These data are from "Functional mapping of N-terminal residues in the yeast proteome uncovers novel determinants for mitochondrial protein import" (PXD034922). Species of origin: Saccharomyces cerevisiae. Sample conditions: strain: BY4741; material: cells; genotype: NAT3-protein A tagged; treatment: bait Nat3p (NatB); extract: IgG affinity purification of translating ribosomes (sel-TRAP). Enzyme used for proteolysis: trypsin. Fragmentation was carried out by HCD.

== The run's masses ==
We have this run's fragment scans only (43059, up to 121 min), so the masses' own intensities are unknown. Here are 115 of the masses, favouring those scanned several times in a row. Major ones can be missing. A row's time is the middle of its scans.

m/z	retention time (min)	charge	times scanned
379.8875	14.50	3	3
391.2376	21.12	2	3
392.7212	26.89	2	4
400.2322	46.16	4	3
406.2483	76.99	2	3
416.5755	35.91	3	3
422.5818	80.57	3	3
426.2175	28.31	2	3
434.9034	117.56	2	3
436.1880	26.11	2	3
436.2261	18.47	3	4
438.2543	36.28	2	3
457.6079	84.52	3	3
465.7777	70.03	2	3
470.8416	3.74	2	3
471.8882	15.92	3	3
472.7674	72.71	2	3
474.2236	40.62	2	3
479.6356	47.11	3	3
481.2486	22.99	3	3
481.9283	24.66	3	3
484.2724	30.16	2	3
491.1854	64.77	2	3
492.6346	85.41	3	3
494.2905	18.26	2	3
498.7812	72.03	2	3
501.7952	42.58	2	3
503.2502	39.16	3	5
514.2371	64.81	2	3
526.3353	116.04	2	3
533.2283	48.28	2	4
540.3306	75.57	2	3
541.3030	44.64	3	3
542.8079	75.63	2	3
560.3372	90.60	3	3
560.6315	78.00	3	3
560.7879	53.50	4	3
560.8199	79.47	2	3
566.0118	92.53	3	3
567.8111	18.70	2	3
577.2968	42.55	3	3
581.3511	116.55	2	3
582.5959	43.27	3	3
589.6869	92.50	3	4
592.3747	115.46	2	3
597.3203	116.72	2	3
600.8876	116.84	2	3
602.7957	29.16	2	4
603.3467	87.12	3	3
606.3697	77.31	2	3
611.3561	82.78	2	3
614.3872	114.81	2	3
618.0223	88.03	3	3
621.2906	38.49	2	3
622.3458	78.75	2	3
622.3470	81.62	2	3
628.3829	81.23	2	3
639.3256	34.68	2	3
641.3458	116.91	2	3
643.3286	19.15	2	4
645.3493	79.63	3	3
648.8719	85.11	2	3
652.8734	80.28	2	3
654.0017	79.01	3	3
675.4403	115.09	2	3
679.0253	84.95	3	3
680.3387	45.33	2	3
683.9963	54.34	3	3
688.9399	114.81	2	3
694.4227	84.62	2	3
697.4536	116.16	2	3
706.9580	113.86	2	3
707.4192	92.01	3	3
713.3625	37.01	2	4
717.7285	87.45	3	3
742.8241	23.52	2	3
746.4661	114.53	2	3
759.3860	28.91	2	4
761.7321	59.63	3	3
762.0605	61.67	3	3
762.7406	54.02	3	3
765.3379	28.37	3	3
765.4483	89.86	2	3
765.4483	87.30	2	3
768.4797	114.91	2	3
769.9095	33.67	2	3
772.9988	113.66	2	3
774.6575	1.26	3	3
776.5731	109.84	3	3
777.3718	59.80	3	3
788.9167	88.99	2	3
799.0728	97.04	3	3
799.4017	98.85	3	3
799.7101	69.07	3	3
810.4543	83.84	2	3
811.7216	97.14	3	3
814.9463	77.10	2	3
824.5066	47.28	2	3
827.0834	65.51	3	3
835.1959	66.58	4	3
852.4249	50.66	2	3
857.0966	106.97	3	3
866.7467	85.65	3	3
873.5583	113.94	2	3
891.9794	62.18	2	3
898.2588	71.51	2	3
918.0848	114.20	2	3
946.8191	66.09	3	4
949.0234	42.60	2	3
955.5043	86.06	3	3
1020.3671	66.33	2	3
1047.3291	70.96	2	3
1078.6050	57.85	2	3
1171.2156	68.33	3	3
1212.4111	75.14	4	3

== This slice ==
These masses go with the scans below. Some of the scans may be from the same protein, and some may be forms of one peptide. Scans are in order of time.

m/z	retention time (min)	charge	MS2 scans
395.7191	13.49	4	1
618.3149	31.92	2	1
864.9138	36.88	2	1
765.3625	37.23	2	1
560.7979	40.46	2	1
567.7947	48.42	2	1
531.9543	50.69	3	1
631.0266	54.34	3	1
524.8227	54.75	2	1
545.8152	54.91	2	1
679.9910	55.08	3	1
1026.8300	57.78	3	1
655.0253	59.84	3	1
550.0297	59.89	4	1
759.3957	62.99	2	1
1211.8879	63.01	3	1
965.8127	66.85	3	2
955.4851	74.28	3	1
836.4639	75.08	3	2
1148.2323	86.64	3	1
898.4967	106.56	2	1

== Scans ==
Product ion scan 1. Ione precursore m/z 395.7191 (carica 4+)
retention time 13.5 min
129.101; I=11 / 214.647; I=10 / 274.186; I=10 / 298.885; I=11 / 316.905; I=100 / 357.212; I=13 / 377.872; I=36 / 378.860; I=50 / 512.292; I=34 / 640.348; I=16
What it could be:
1. VKEVQEQVQHTVR | 90%
Protein: Vacuolar transporter chaperone complex subunit 4 (VTC4, P47075)
Ion assignments:
mz,ion
274.19,y2
357.21,b3
512.29,y4
640.35,y5

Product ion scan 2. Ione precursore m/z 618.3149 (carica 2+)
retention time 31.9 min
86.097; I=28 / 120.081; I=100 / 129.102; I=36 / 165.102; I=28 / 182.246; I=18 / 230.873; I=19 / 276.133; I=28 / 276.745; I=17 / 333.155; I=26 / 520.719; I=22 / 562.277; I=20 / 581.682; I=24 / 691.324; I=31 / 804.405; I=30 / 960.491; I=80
What it could be:
1. FQGVLESEAQK | 99%
Protein: DNA-directed RNA polymerase III subunit RPC6 (RPC34, P32910)
Ion assignments:
mz,ion
86.10,L/I immonium
120.08,F immonium
129.10,y1-H2O
276.13,b2
333.16,b3
562.28,y5
691.32,y6
804.41,y7
960.49,y9

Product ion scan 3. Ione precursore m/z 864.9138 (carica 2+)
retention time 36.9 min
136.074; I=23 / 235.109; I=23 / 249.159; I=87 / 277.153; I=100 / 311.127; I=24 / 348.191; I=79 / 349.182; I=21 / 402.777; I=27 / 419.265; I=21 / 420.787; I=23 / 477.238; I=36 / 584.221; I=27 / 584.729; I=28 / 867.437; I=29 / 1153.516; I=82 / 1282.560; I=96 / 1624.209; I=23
What it could be:
1. LYAVEGNDQYVQSSR | 99%
Protein: Sporulation protein RMD8 (RMD8, P43620)
Ion assignments:
mz,ion
136.07,Y immonium
235.11,internal-YA
249.16,a2
277.15,b2
348.19,b3
349.18,y3
477.24,y4
1153.52,b10
1282.56,y11

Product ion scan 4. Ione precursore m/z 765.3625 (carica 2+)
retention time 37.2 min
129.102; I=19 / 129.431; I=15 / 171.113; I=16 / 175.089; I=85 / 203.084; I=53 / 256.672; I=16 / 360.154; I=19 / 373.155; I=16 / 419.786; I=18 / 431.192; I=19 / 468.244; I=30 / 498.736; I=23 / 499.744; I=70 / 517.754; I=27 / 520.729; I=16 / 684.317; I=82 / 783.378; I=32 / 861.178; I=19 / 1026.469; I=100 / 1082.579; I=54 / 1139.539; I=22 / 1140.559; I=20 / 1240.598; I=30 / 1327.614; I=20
What it could be:
1. MASTLNEVSEGYTK | 99%
Protein: Putative methyltransferase YGR283C (YGR283C, P53336)
Ion assignments:
mz,ion
129.10,y1-H2O
175.09,a2
203.08,b2
373.16,b4-H2O
468.24,y4
684.32,y6
783.38,y7
1026.47,y9
1139.54,y10
1240.60,y11
1327.61,y12

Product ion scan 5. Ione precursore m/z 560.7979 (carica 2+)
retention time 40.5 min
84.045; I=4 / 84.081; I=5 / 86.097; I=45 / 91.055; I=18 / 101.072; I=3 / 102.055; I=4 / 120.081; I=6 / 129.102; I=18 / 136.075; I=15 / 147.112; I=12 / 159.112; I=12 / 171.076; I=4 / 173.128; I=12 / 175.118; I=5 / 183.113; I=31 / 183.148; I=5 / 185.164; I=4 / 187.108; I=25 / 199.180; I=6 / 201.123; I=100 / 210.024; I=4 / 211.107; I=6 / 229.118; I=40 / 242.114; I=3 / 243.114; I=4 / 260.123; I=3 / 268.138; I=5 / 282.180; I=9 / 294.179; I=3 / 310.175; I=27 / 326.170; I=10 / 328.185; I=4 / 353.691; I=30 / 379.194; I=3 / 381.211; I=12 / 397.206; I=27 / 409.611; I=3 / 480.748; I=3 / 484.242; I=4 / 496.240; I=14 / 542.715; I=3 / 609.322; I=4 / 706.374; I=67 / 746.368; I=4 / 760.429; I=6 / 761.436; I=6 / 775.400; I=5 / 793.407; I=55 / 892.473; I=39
What it could be:
1. EVVSPIDAYK | 99%
Protein: Putative methyltransferase YGR283C (YGR283C, P53336)
Ion assignments:
mz,ion
84.05,E-H2O immonium
84.08,K-NH3 immonium
86.10,L/I immonium
102.06,a1
129.10,y1-H2O
136.08,Y immonium
147.11,y1
159.11,internal-VS-CO
187.11,internal-VS
201.12,a2
211.11,b2-H2O
229.12,b2
310.18,y2
326.17,internal-PID
328.19,b3
353.69,y6++
381.21,y3
397.21,y7++
496.24,y4
609.32,y5
706.37,y6
775.40,y7-H2O
793.41,y7
892.47,y8

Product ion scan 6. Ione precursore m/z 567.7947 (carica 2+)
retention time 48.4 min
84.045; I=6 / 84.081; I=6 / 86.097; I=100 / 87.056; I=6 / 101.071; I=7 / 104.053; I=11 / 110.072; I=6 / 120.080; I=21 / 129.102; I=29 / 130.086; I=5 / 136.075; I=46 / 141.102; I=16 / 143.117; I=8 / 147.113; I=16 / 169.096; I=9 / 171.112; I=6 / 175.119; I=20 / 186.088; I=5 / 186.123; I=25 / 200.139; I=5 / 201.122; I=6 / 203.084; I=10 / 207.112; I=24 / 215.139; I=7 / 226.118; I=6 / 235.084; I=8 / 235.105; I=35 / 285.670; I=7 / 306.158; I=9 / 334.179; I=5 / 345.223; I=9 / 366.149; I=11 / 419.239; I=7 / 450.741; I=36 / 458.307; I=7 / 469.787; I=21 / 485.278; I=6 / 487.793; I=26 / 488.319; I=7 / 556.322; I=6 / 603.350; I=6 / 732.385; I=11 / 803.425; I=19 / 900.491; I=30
What it could be:
1. FSPAEDILSR | 99%
Protein: Karyogamy protein KAR9 (KAR9, P32526)
Ion assignments:
mz,ion
84.05,E-H2O immonium
86.10,L/I immonium
120.08,F immonium
141.10,internal-PA-CO
169.10,internal-PA
175.12,y1
201.12,internal-LS
207.11,a2
235.11,b2
450.74,y8++
488.32,y4
603.35,y5
732.39,y6
803.43,y7
900.49,y8

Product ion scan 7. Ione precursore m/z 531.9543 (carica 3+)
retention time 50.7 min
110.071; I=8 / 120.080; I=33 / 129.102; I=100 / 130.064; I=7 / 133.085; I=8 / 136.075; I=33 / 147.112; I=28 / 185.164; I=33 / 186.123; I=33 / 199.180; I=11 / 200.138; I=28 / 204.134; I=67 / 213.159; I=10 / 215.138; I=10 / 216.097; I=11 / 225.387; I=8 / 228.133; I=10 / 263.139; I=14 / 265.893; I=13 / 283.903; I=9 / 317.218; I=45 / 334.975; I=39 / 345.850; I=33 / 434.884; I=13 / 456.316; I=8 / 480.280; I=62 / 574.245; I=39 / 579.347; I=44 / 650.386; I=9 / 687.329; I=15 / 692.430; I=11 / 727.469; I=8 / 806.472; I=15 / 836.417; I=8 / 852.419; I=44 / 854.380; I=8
What it could be:
1. GKSDDALTNLVYIGK | 99%
Protein: Putative methyltransferase YGR283C (YGR283C, P53336)
Ion assignments:
mz,ion
129.10,y1-H2O
136.08,Y immonium
147.11,y1
185.16,internal-LV-CO
186.12,b2
200.14,internal-NL-CO
204.13,y2
213.16,internal-LV
215.14,internal-LT
216.10,internal-TN
228.13,internal-NL
263.14,internal-VY
317.22,y3
480.28,y4
574.25,b6
579.35,y5
687.33,b7
692.43,y6
806.47,y7

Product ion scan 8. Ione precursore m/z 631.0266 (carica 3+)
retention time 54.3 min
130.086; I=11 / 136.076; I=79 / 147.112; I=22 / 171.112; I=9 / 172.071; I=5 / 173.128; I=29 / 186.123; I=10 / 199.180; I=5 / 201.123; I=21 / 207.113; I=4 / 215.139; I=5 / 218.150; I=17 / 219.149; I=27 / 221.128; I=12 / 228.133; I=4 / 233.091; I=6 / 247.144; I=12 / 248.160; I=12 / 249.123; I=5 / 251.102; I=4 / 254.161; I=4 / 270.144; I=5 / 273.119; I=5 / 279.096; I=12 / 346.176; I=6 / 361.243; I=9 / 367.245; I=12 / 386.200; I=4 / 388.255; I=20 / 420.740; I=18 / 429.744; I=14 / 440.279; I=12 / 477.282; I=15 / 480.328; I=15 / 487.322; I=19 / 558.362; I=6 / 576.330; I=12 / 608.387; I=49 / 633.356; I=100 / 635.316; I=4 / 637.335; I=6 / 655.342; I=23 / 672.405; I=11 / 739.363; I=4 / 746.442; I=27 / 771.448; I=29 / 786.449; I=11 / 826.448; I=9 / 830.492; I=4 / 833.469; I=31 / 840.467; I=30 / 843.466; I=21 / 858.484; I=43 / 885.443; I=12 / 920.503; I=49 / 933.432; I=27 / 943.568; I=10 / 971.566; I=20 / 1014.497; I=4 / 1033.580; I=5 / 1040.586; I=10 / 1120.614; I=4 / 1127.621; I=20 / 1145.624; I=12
What it could be:
1. RPLLQYSLSSLGSQITK | 99%
Protein: Checkpoint protein RAD24 (RAD24, P32641)
Ion assignments:
mz,ion
130.09,y1-NH3
136.08,Y immonium
147.11,y1
171.11,internal-LG
173.13,internal-SL-CO
201.12,internal-SL
215.14,internal-IT
233.09,internal-YS-H2O
248.16,y2
251.10,internal-YS
254.16,b2
273.12,internal-GSQ
361.24,y3
367.25,b3
386.20,internal-LGSQ
420.74,b7-H2O++
429.74,b7++
477.28,b8-H2O++
480.33,b4
576.33,y5
608.39,b5
633.36,y6
746.44,y7
771.45,b6
830.49,a7
833.47,y8
840.47,b7-H2O
858.48,b7
920.50,y9
943.57,a8
971.57,b8
1033.58,y10
1040.59,b9-H2O
1120.61,y11
1127.62,b10-H2O
1145.62,b10

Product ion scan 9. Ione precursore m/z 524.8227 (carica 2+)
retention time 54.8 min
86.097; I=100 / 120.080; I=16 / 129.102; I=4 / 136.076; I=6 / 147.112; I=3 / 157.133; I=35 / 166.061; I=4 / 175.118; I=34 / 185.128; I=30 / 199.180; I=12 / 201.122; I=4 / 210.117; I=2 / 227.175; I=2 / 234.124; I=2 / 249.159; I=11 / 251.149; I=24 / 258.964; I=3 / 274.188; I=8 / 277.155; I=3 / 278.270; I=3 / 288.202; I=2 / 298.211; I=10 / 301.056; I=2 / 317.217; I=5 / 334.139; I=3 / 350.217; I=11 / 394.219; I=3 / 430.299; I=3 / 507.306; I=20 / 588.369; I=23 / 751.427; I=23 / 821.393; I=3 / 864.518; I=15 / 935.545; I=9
What it could be:
1. LALYGTLGLK | 99%
Protein: Sporulation protein RMD8 (RMD8, P43620)
Ion assignments:
mz,ion
86.10,L/I immonium
129.10,y1-H2O
136.08,Y immonium
147.11,y1
157.13,a2
185.13,b2
249.16,internal-LY-CO
277.16,internal-LY
298.21,b3
317.22,y3
430.30,y4
588.37,y6
751.43,y7
864.52,y8
935.55,y9

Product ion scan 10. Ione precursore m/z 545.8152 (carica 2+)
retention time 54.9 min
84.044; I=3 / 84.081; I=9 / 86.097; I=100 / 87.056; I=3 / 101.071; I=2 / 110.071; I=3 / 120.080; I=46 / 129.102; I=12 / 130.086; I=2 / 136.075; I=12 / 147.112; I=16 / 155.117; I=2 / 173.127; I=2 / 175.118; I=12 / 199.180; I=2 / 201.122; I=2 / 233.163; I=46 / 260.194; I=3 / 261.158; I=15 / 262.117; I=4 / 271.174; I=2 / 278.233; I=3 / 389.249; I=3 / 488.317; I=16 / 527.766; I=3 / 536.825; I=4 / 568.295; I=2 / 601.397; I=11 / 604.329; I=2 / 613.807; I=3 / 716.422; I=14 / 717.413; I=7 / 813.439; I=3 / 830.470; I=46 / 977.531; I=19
What it could be:
1. IFNDIVTLR | 99%
Protein: Sporulation protein RMD8 (RMD8, P43620)
Ion assignments:
mz,ion
86.10,L/I immonium
87.06,N immonium
120.08,F immonium
173.13,internal-VT-CO
175.12,y1
201.12,internal-VT
233.16,a2
261.16,b2
262.12,internal-FN
271.17,y2-NH3
389.25,y3
488.32,y4
601.40,y5
716.42,y6
813.44,y7-NH3
830.47,y7
977.53,y8

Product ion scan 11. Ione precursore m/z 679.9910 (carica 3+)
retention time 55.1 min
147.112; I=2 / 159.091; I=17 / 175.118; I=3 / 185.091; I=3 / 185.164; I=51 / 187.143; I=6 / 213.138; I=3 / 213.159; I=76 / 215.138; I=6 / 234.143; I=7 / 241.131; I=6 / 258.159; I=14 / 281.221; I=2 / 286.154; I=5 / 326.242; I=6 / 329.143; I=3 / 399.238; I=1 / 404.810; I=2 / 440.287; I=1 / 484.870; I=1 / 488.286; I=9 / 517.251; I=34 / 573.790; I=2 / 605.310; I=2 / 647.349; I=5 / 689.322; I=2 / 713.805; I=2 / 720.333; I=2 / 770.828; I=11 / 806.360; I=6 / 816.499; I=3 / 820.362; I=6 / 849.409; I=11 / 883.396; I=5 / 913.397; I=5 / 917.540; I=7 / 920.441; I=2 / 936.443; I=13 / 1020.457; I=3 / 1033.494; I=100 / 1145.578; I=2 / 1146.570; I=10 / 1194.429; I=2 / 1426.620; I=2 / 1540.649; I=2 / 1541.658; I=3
What it could be:
1. IVWVNSGDFHYDEELSK | 99%
Protein: Putative methyltransferase YGR283C (YGR283C, P53336)
Ion assignments:
mz,ion
147.11,y1
159.09,W immonium
185.16,a2
213.16,b2
234.14,y2
258.16,internal-VW-CO
286.15,internal-VW
399.24,b3
605.31,y5
713.81,y12++
720.33,y6
770.83,y13++
820.36,y14++
883.40,y7
913.40,y15++
1020.46,y8
1426.62,y12
1540.65,y13
1541.66,y13 isotope

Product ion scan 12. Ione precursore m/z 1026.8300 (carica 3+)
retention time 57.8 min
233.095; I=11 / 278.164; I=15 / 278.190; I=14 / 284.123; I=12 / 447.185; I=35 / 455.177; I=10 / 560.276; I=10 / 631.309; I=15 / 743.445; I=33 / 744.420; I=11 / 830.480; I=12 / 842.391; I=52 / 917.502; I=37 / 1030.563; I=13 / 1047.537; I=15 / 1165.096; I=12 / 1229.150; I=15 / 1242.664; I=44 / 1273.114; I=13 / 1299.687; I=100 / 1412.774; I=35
What it could be:
1. MTSNTSESMTTASHSLIGPDLSSPLSTGIR | 60%
Protein: Uncharacterized protein YGR237C (YGR237C, P50089), if the peptide is right
Ion assignments:
mz,ion
233.10,b2
743.45,y7
830.48,y8
917.50,y9
1242.66,y12
1299.69,y13
1412.77,y14

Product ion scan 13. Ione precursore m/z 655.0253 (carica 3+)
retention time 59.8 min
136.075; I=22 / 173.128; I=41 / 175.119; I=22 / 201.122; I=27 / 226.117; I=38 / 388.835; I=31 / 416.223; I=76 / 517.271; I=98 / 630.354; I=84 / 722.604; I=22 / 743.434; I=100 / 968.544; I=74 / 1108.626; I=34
What it could be:
1. YKDIINTFPQLITPSGR | 90%
Protein: Protein CRT10 (CRT10, Q08226)
Ion assignments:
mz,ion
136.08,Y immonium
175.12,y1
226.12,internal-PQ
416.22,y4
517.27,y5
630.35,y6
743.43,y7
968.54,y9

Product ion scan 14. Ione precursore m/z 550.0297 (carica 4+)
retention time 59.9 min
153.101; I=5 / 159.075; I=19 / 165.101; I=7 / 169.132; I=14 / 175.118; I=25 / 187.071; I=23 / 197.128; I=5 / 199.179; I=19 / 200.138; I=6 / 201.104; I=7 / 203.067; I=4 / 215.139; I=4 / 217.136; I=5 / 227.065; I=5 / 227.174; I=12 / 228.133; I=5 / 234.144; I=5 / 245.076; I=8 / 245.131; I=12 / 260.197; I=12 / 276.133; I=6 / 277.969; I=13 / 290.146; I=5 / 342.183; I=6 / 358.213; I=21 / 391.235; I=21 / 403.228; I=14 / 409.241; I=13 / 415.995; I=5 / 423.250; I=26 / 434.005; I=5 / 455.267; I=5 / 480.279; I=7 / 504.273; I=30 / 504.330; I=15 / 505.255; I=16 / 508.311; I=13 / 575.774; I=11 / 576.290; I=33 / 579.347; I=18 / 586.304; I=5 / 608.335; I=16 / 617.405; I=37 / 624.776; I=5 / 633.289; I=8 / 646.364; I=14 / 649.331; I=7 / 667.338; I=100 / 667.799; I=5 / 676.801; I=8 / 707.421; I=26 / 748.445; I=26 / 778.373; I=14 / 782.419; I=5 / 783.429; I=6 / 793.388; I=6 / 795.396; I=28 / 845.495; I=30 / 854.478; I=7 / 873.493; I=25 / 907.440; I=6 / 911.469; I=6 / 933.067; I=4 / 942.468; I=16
What it could be:
1. DKNHALNLEDDSPMILMIK | 99%
Protein: mRNA-binding protein PUF3 (PUF3, Q07807)
Ion assignments:
mz,ion
260.20,y2
342.18,internal-PMI
358.21,internal-MIL
391.24,y3
423.25,y7++
455.27,internal-PMIL
504.33,y4
575.77,b10++
586.30,internal-PMILM
617.41,y5
624.78,b11-NH3++
633.29,b11++
667.80,b12-H2O++
676.80,b12++
748.45,y6
793.39,b7
845.50,y7
911.47,y16-H2O++

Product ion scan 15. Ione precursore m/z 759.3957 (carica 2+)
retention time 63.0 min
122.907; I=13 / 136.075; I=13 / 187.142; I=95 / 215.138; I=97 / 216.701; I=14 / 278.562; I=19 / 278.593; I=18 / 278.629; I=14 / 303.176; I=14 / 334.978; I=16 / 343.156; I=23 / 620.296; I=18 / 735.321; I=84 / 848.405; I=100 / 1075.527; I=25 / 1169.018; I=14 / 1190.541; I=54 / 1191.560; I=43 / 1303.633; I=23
What it could be:
1. TLIDNLIDTSEQR | 99%
Protein: Sporulation protein RMD8 (RMD8, P43620)
Ion assignments:
mz,ion
187.14,a2
215.14,b2
303.18,y2
343.16,internal-IDN
620.30,y5
735.32,y6
848.41,y7
1075.53,y9
1303.63,y11

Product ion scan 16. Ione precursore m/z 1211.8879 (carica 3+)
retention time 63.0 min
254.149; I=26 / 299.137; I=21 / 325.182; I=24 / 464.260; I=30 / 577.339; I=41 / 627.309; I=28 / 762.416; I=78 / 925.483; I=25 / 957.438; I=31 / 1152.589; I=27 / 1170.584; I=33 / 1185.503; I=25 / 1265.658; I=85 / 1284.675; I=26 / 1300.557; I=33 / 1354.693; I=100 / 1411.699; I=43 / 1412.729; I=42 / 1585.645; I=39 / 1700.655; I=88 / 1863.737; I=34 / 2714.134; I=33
What it could be:
1. VNHLLGQYSASIAGPVYYN[Deamidated]GNDNNNSGGEGFFEK | 85%
Protein: mRNA-binding protein PUF3 (PUF3, Q07807)
Ion assignments:
mz,ion
254.15,internal-GPV
325.18,internal-AGPV
464.26,b4
577.34,b5
627.31,y5
762.42,b7
925.48,b8
957.44,y9
1152.59,b11-H2O
1170.58,b11
1185.50,y11
1265.66,b12-H2O
1354.69,b13
1411.70,b14
1585.65,y15
1700.66,y16
1863.74,y17

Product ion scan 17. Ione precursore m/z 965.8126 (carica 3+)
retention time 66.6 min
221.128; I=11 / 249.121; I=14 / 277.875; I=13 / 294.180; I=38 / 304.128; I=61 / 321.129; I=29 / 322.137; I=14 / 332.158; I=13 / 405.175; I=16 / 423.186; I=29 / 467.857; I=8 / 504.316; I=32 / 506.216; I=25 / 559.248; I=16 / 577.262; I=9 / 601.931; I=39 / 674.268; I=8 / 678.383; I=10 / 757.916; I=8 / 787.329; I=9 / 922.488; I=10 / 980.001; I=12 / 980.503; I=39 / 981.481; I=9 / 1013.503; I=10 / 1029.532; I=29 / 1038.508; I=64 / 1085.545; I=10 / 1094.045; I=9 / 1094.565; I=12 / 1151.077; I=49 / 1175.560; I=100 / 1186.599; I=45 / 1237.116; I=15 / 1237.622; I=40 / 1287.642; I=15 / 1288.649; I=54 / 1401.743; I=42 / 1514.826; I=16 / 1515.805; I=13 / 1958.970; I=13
What it could be:
1. SSFTTANEVDSEILLLHGSSESSPIFK | 99%
Protein: mRNA-binding protein PUF3 (PUF3, Q07807)
Ion assignments:
mz,ion
221.13,internal-FT-CO
249.12,internal-FT
294.18,y2
304.13,b3-H2O
322.14,b3
405.18,b4-H2O
423.19,b4
504.32,y4
506.22,b5-H2O
577.26,b6-H2O
678.38,y6
757.92,y14++
922.49,y17++
980.00,y18++
981.48,y9
1029.53,y19++
1038.51,y10
1085.55,y20-NH3++
1094.05,y20++
1151.08,y21++
1175.56,y11
1186.60,y22++
1237.12,y23++
1237.62,y23++ isotope
1287.64,y24++
1288.65,y12
1401.74,y13
1514.83,y14
1958.97,y18

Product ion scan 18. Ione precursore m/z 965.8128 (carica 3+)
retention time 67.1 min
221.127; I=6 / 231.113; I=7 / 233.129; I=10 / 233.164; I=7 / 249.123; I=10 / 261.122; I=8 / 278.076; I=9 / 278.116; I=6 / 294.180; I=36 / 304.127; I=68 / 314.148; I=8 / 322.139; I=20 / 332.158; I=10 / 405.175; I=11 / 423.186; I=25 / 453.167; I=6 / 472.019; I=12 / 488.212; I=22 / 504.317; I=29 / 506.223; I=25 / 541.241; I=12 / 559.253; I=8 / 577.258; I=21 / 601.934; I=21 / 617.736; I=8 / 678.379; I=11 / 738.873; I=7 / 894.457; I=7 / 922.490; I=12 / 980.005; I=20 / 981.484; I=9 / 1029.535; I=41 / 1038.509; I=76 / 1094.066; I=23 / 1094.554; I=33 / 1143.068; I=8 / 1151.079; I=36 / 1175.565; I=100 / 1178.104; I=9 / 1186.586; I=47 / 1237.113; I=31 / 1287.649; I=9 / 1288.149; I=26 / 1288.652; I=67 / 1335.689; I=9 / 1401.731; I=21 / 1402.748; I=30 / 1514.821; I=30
The same precursor as scan 17. Shared peaks include scan 17's y17++, y18++, y19++, y20++, y21++, y22++, y23++ and y24++.
What it could be:
1. SSFTTANEVDSEILLLHGSSESSPIFK | 99%
Protein: mRNA-binding protein PUF3 (PUF3, Q07807)
Ion assignments:
mz,ion
221.13,internal-FT-CO
231.11,internal-FT-H2O
249.12,internal-FT
294.18,y2
304.13,b3-H2O
322.14,b3
405.18,b4-H2O
423.19,b4
504.32,y4
506.22,b5-H2O
577.26,b6-H2O
678.38,y6
894.46,y8
922.49,y17++
980.01,y18++
981.48,y9
1029.54,y19++
1038.51,y10
1094.07,y20++
1151.08,y21++
1175.57,y11
1186.59,y22++
1237.11,y23++
1287.65,y24++
1288.15,y24++ isotope
1288.65,y12
1401.73,y13
1514.82,y14

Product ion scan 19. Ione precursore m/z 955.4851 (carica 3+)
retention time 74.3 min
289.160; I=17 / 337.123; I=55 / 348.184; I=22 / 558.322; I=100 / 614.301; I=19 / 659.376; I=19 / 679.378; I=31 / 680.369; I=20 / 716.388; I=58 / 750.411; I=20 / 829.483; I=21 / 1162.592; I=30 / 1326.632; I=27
What it could be:
1. HSIDLIASENFTSTSVFDALGTPLSNK | 90%
Protein: Serine hydroxymethyltransferase, cytosolic (SHM2, P37291)
Ion assignments:
mz,ion
348.18,y3
558.32,y5
614.30,b11++
659.38,y6
679.38,b6
716.39,y7
750.41,b7
829.48,y8
1162.59,y11

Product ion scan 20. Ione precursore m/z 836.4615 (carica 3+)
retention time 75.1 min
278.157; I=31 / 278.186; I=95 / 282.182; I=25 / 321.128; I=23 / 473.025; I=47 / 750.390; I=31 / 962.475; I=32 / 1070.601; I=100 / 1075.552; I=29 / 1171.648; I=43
What it could be:
1. HMPLASIPDIFITPTPVVTISEK at M+1 | 60%
Protein: Mediator of RNA polymerase II transcription subunit 13 (SSN2, P38931), if the peptide is right
Ion assignments:
mz,ion
282.18,internal-PLA
750.39,b7
962.48,b9
1070.60,y10
1075.55,b10
1171.65,y11

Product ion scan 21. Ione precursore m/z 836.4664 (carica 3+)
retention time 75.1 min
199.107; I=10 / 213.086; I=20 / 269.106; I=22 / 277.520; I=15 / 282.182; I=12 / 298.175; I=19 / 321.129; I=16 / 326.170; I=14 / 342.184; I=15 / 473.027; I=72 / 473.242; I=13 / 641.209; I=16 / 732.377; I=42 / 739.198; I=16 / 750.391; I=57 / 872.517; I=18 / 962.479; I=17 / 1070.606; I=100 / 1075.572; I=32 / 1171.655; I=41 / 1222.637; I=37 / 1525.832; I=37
What it could be:
1. HMPLASIPDIFITPTPVVTISEK at M+1 | 90%
Protein: Mediator of RNA polymerase II transcription subunit 13 (SSN2, P38931)
Ion assignments:
mz,ion
199.11,internal-TP
213.09,internal-PD
269.11,b2
282.18,internal-PLA
298.18,internal-SIP
326.17,internal-IPD
342.18,internal-MPL
473.24,internal-PDIF
732.38,b7-H2O
750.39,b7
872.52,y8
962.48,b9
1070.61,y10
1075.57,b10
1171.66,y11
1222.64,b11

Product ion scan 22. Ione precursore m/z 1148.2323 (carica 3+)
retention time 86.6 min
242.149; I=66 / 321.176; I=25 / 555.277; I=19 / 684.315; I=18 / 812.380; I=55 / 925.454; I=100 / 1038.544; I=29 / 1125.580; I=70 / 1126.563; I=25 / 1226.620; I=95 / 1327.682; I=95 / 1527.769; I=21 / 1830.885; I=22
What it could be:
1. LQLSSTDYGNFLSSVSSESLTTSLIQEYASSK | 90%
Protein: V-type proton ATPase subunit d (VMA6, P32366)
Ion assignments:
mz,ion
242.15,b2
321.18,y3
555.28,y5
684.32,y6
812.38,y7
925.45,y8
1038.54,y9
1125.58,y10
1226.62,y11
1327.68,y12
1527.77,y14
1830.89,y17

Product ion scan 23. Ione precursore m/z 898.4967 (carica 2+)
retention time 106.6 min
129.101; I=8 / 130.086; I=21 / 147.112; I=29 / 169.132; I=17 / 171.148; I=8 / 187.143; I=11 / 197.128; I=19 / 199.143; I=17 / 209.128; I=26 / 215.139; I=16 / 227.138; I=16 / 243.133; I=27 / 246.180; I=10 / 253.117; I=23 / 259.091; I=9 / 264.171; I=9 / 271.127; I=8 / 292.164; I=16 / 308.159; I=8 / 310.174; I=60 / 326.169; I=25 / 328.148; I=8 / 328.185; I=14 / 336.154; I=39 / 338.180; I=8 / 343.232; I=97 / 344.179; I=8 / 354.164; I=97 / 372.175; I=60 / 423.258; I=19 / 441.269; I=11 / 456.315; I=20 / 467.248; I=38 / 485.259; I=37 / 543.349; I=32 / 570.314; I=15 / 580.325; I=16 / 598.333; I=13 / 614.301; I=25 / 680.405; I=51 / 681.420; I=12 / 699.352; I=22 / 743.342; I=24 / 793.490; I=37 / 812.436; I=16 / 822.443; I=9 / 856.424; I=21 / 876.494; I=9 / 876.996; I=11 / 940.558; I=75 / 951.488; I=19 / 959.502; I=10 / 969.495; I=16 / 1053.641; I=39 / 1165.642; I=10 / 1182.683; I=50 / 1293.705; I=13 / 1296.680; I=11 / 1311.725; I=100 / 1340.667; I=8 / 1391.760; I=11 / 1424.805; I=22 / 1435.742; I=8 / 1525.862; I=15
What it could be:
1. AVLTIKENERAM[Oxidation]LYK at M+1 | 40%
2. ELIQRLGSSLGM[Oxidation]AIYK at M+1 | 30%
Ion assignments (first sequence):
mz,ion
129.10,y1-H2O
130.09,y1-NH3
147.11,y1
292.16,y2-H2O
310.17,y2
423.26,y3

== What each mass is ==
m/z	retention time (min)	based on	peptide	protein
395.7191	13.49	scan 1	VKEVQEQVQHTVR	VTC4
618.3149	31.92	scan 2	FQGVLESEAQK	RPC34
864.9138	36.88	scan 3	LYAVEGNDQYVQSSR	RMD8
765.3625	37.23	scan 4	MASTLNEVSEGYTK	YGR283C
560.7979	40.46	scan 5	EVVSPIDAYK	YGR283C
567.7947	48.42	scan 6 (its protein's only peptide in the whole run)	FSPAEDILSR	KAR9 (rests on one peptide)
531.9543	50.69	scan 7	GKSDDALTNLVYIGK	YGR283C
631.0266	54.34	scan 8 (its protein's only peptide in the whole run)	RPLLQYSLSSLGSQITK	RAD24 (rests on one peptide)
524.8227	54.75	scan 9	LALYGTLGLK	RMD8
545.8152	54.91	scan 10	IFNDIVTLR	RMD8
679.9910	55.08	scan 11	IVWVNSGDFHYDEELSK	YGR283C
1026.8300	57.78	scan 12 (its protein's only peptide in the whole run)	MTSNTSESMTTASHSLIGPDLSSPLSTGIR (uncertain)	YGR237C, if the peptide is right (rests on one peptide)
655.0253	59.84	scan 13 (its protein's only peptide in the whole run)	YKDIINTFPQLITPSGR	CRT10 (rests on one peptide)
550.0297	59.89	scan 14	DKNHALNLEDDSPMILMIK	PUF3
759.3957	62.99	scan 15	TLIDNLIDTSEQR	RMD8
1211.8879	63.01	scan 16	VNHLLGQYSASIAGPVYYN[Deamidated]GNDNNNSGGEGFFEK	PUF3
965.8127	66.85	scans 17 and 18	SSFTTANEVDSEILLLHGSSESSPIFK	PUF3
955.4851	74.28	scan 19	HSIDLIASENFTSTSVFDALGTPLSNK	SHM2
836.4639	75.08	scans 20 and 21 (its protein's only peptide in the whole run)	HMPLASIPDIFITPTPVVTISEK at M+1	SSN2 (rests on one peptide)
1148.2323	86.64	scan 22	LQLSSTDYGNFLSSVSSESLTTSLIQEYASSK	VMA6
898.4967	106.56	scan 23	AVLTIKENERAM[Oxidation]LYK at M+1 (only a guess)	-

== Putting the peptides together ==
- Scans 3, 9, 10 and 15: 4 peptides of Sporulation protein RMD8 (RMD8, P43620). These scans cover residues 254-266, 371-385, 488-496 and 537-546 of its 662 residues.
- Scans 4, 5, 7 and 11: 4 peptides of Putative methyltransferase YGR283C (YGR283C, P53336). These scans cover residues 166-180, 205-214 and 224-254 of its 341 residues.
- Scans 14, 16, 17 and 18: 3 peptides of mRNA-binding protein PUF3 (PUF3, Q07807). These scans cover residues 55-81, 141-174 and 801-819 of its 879 residues.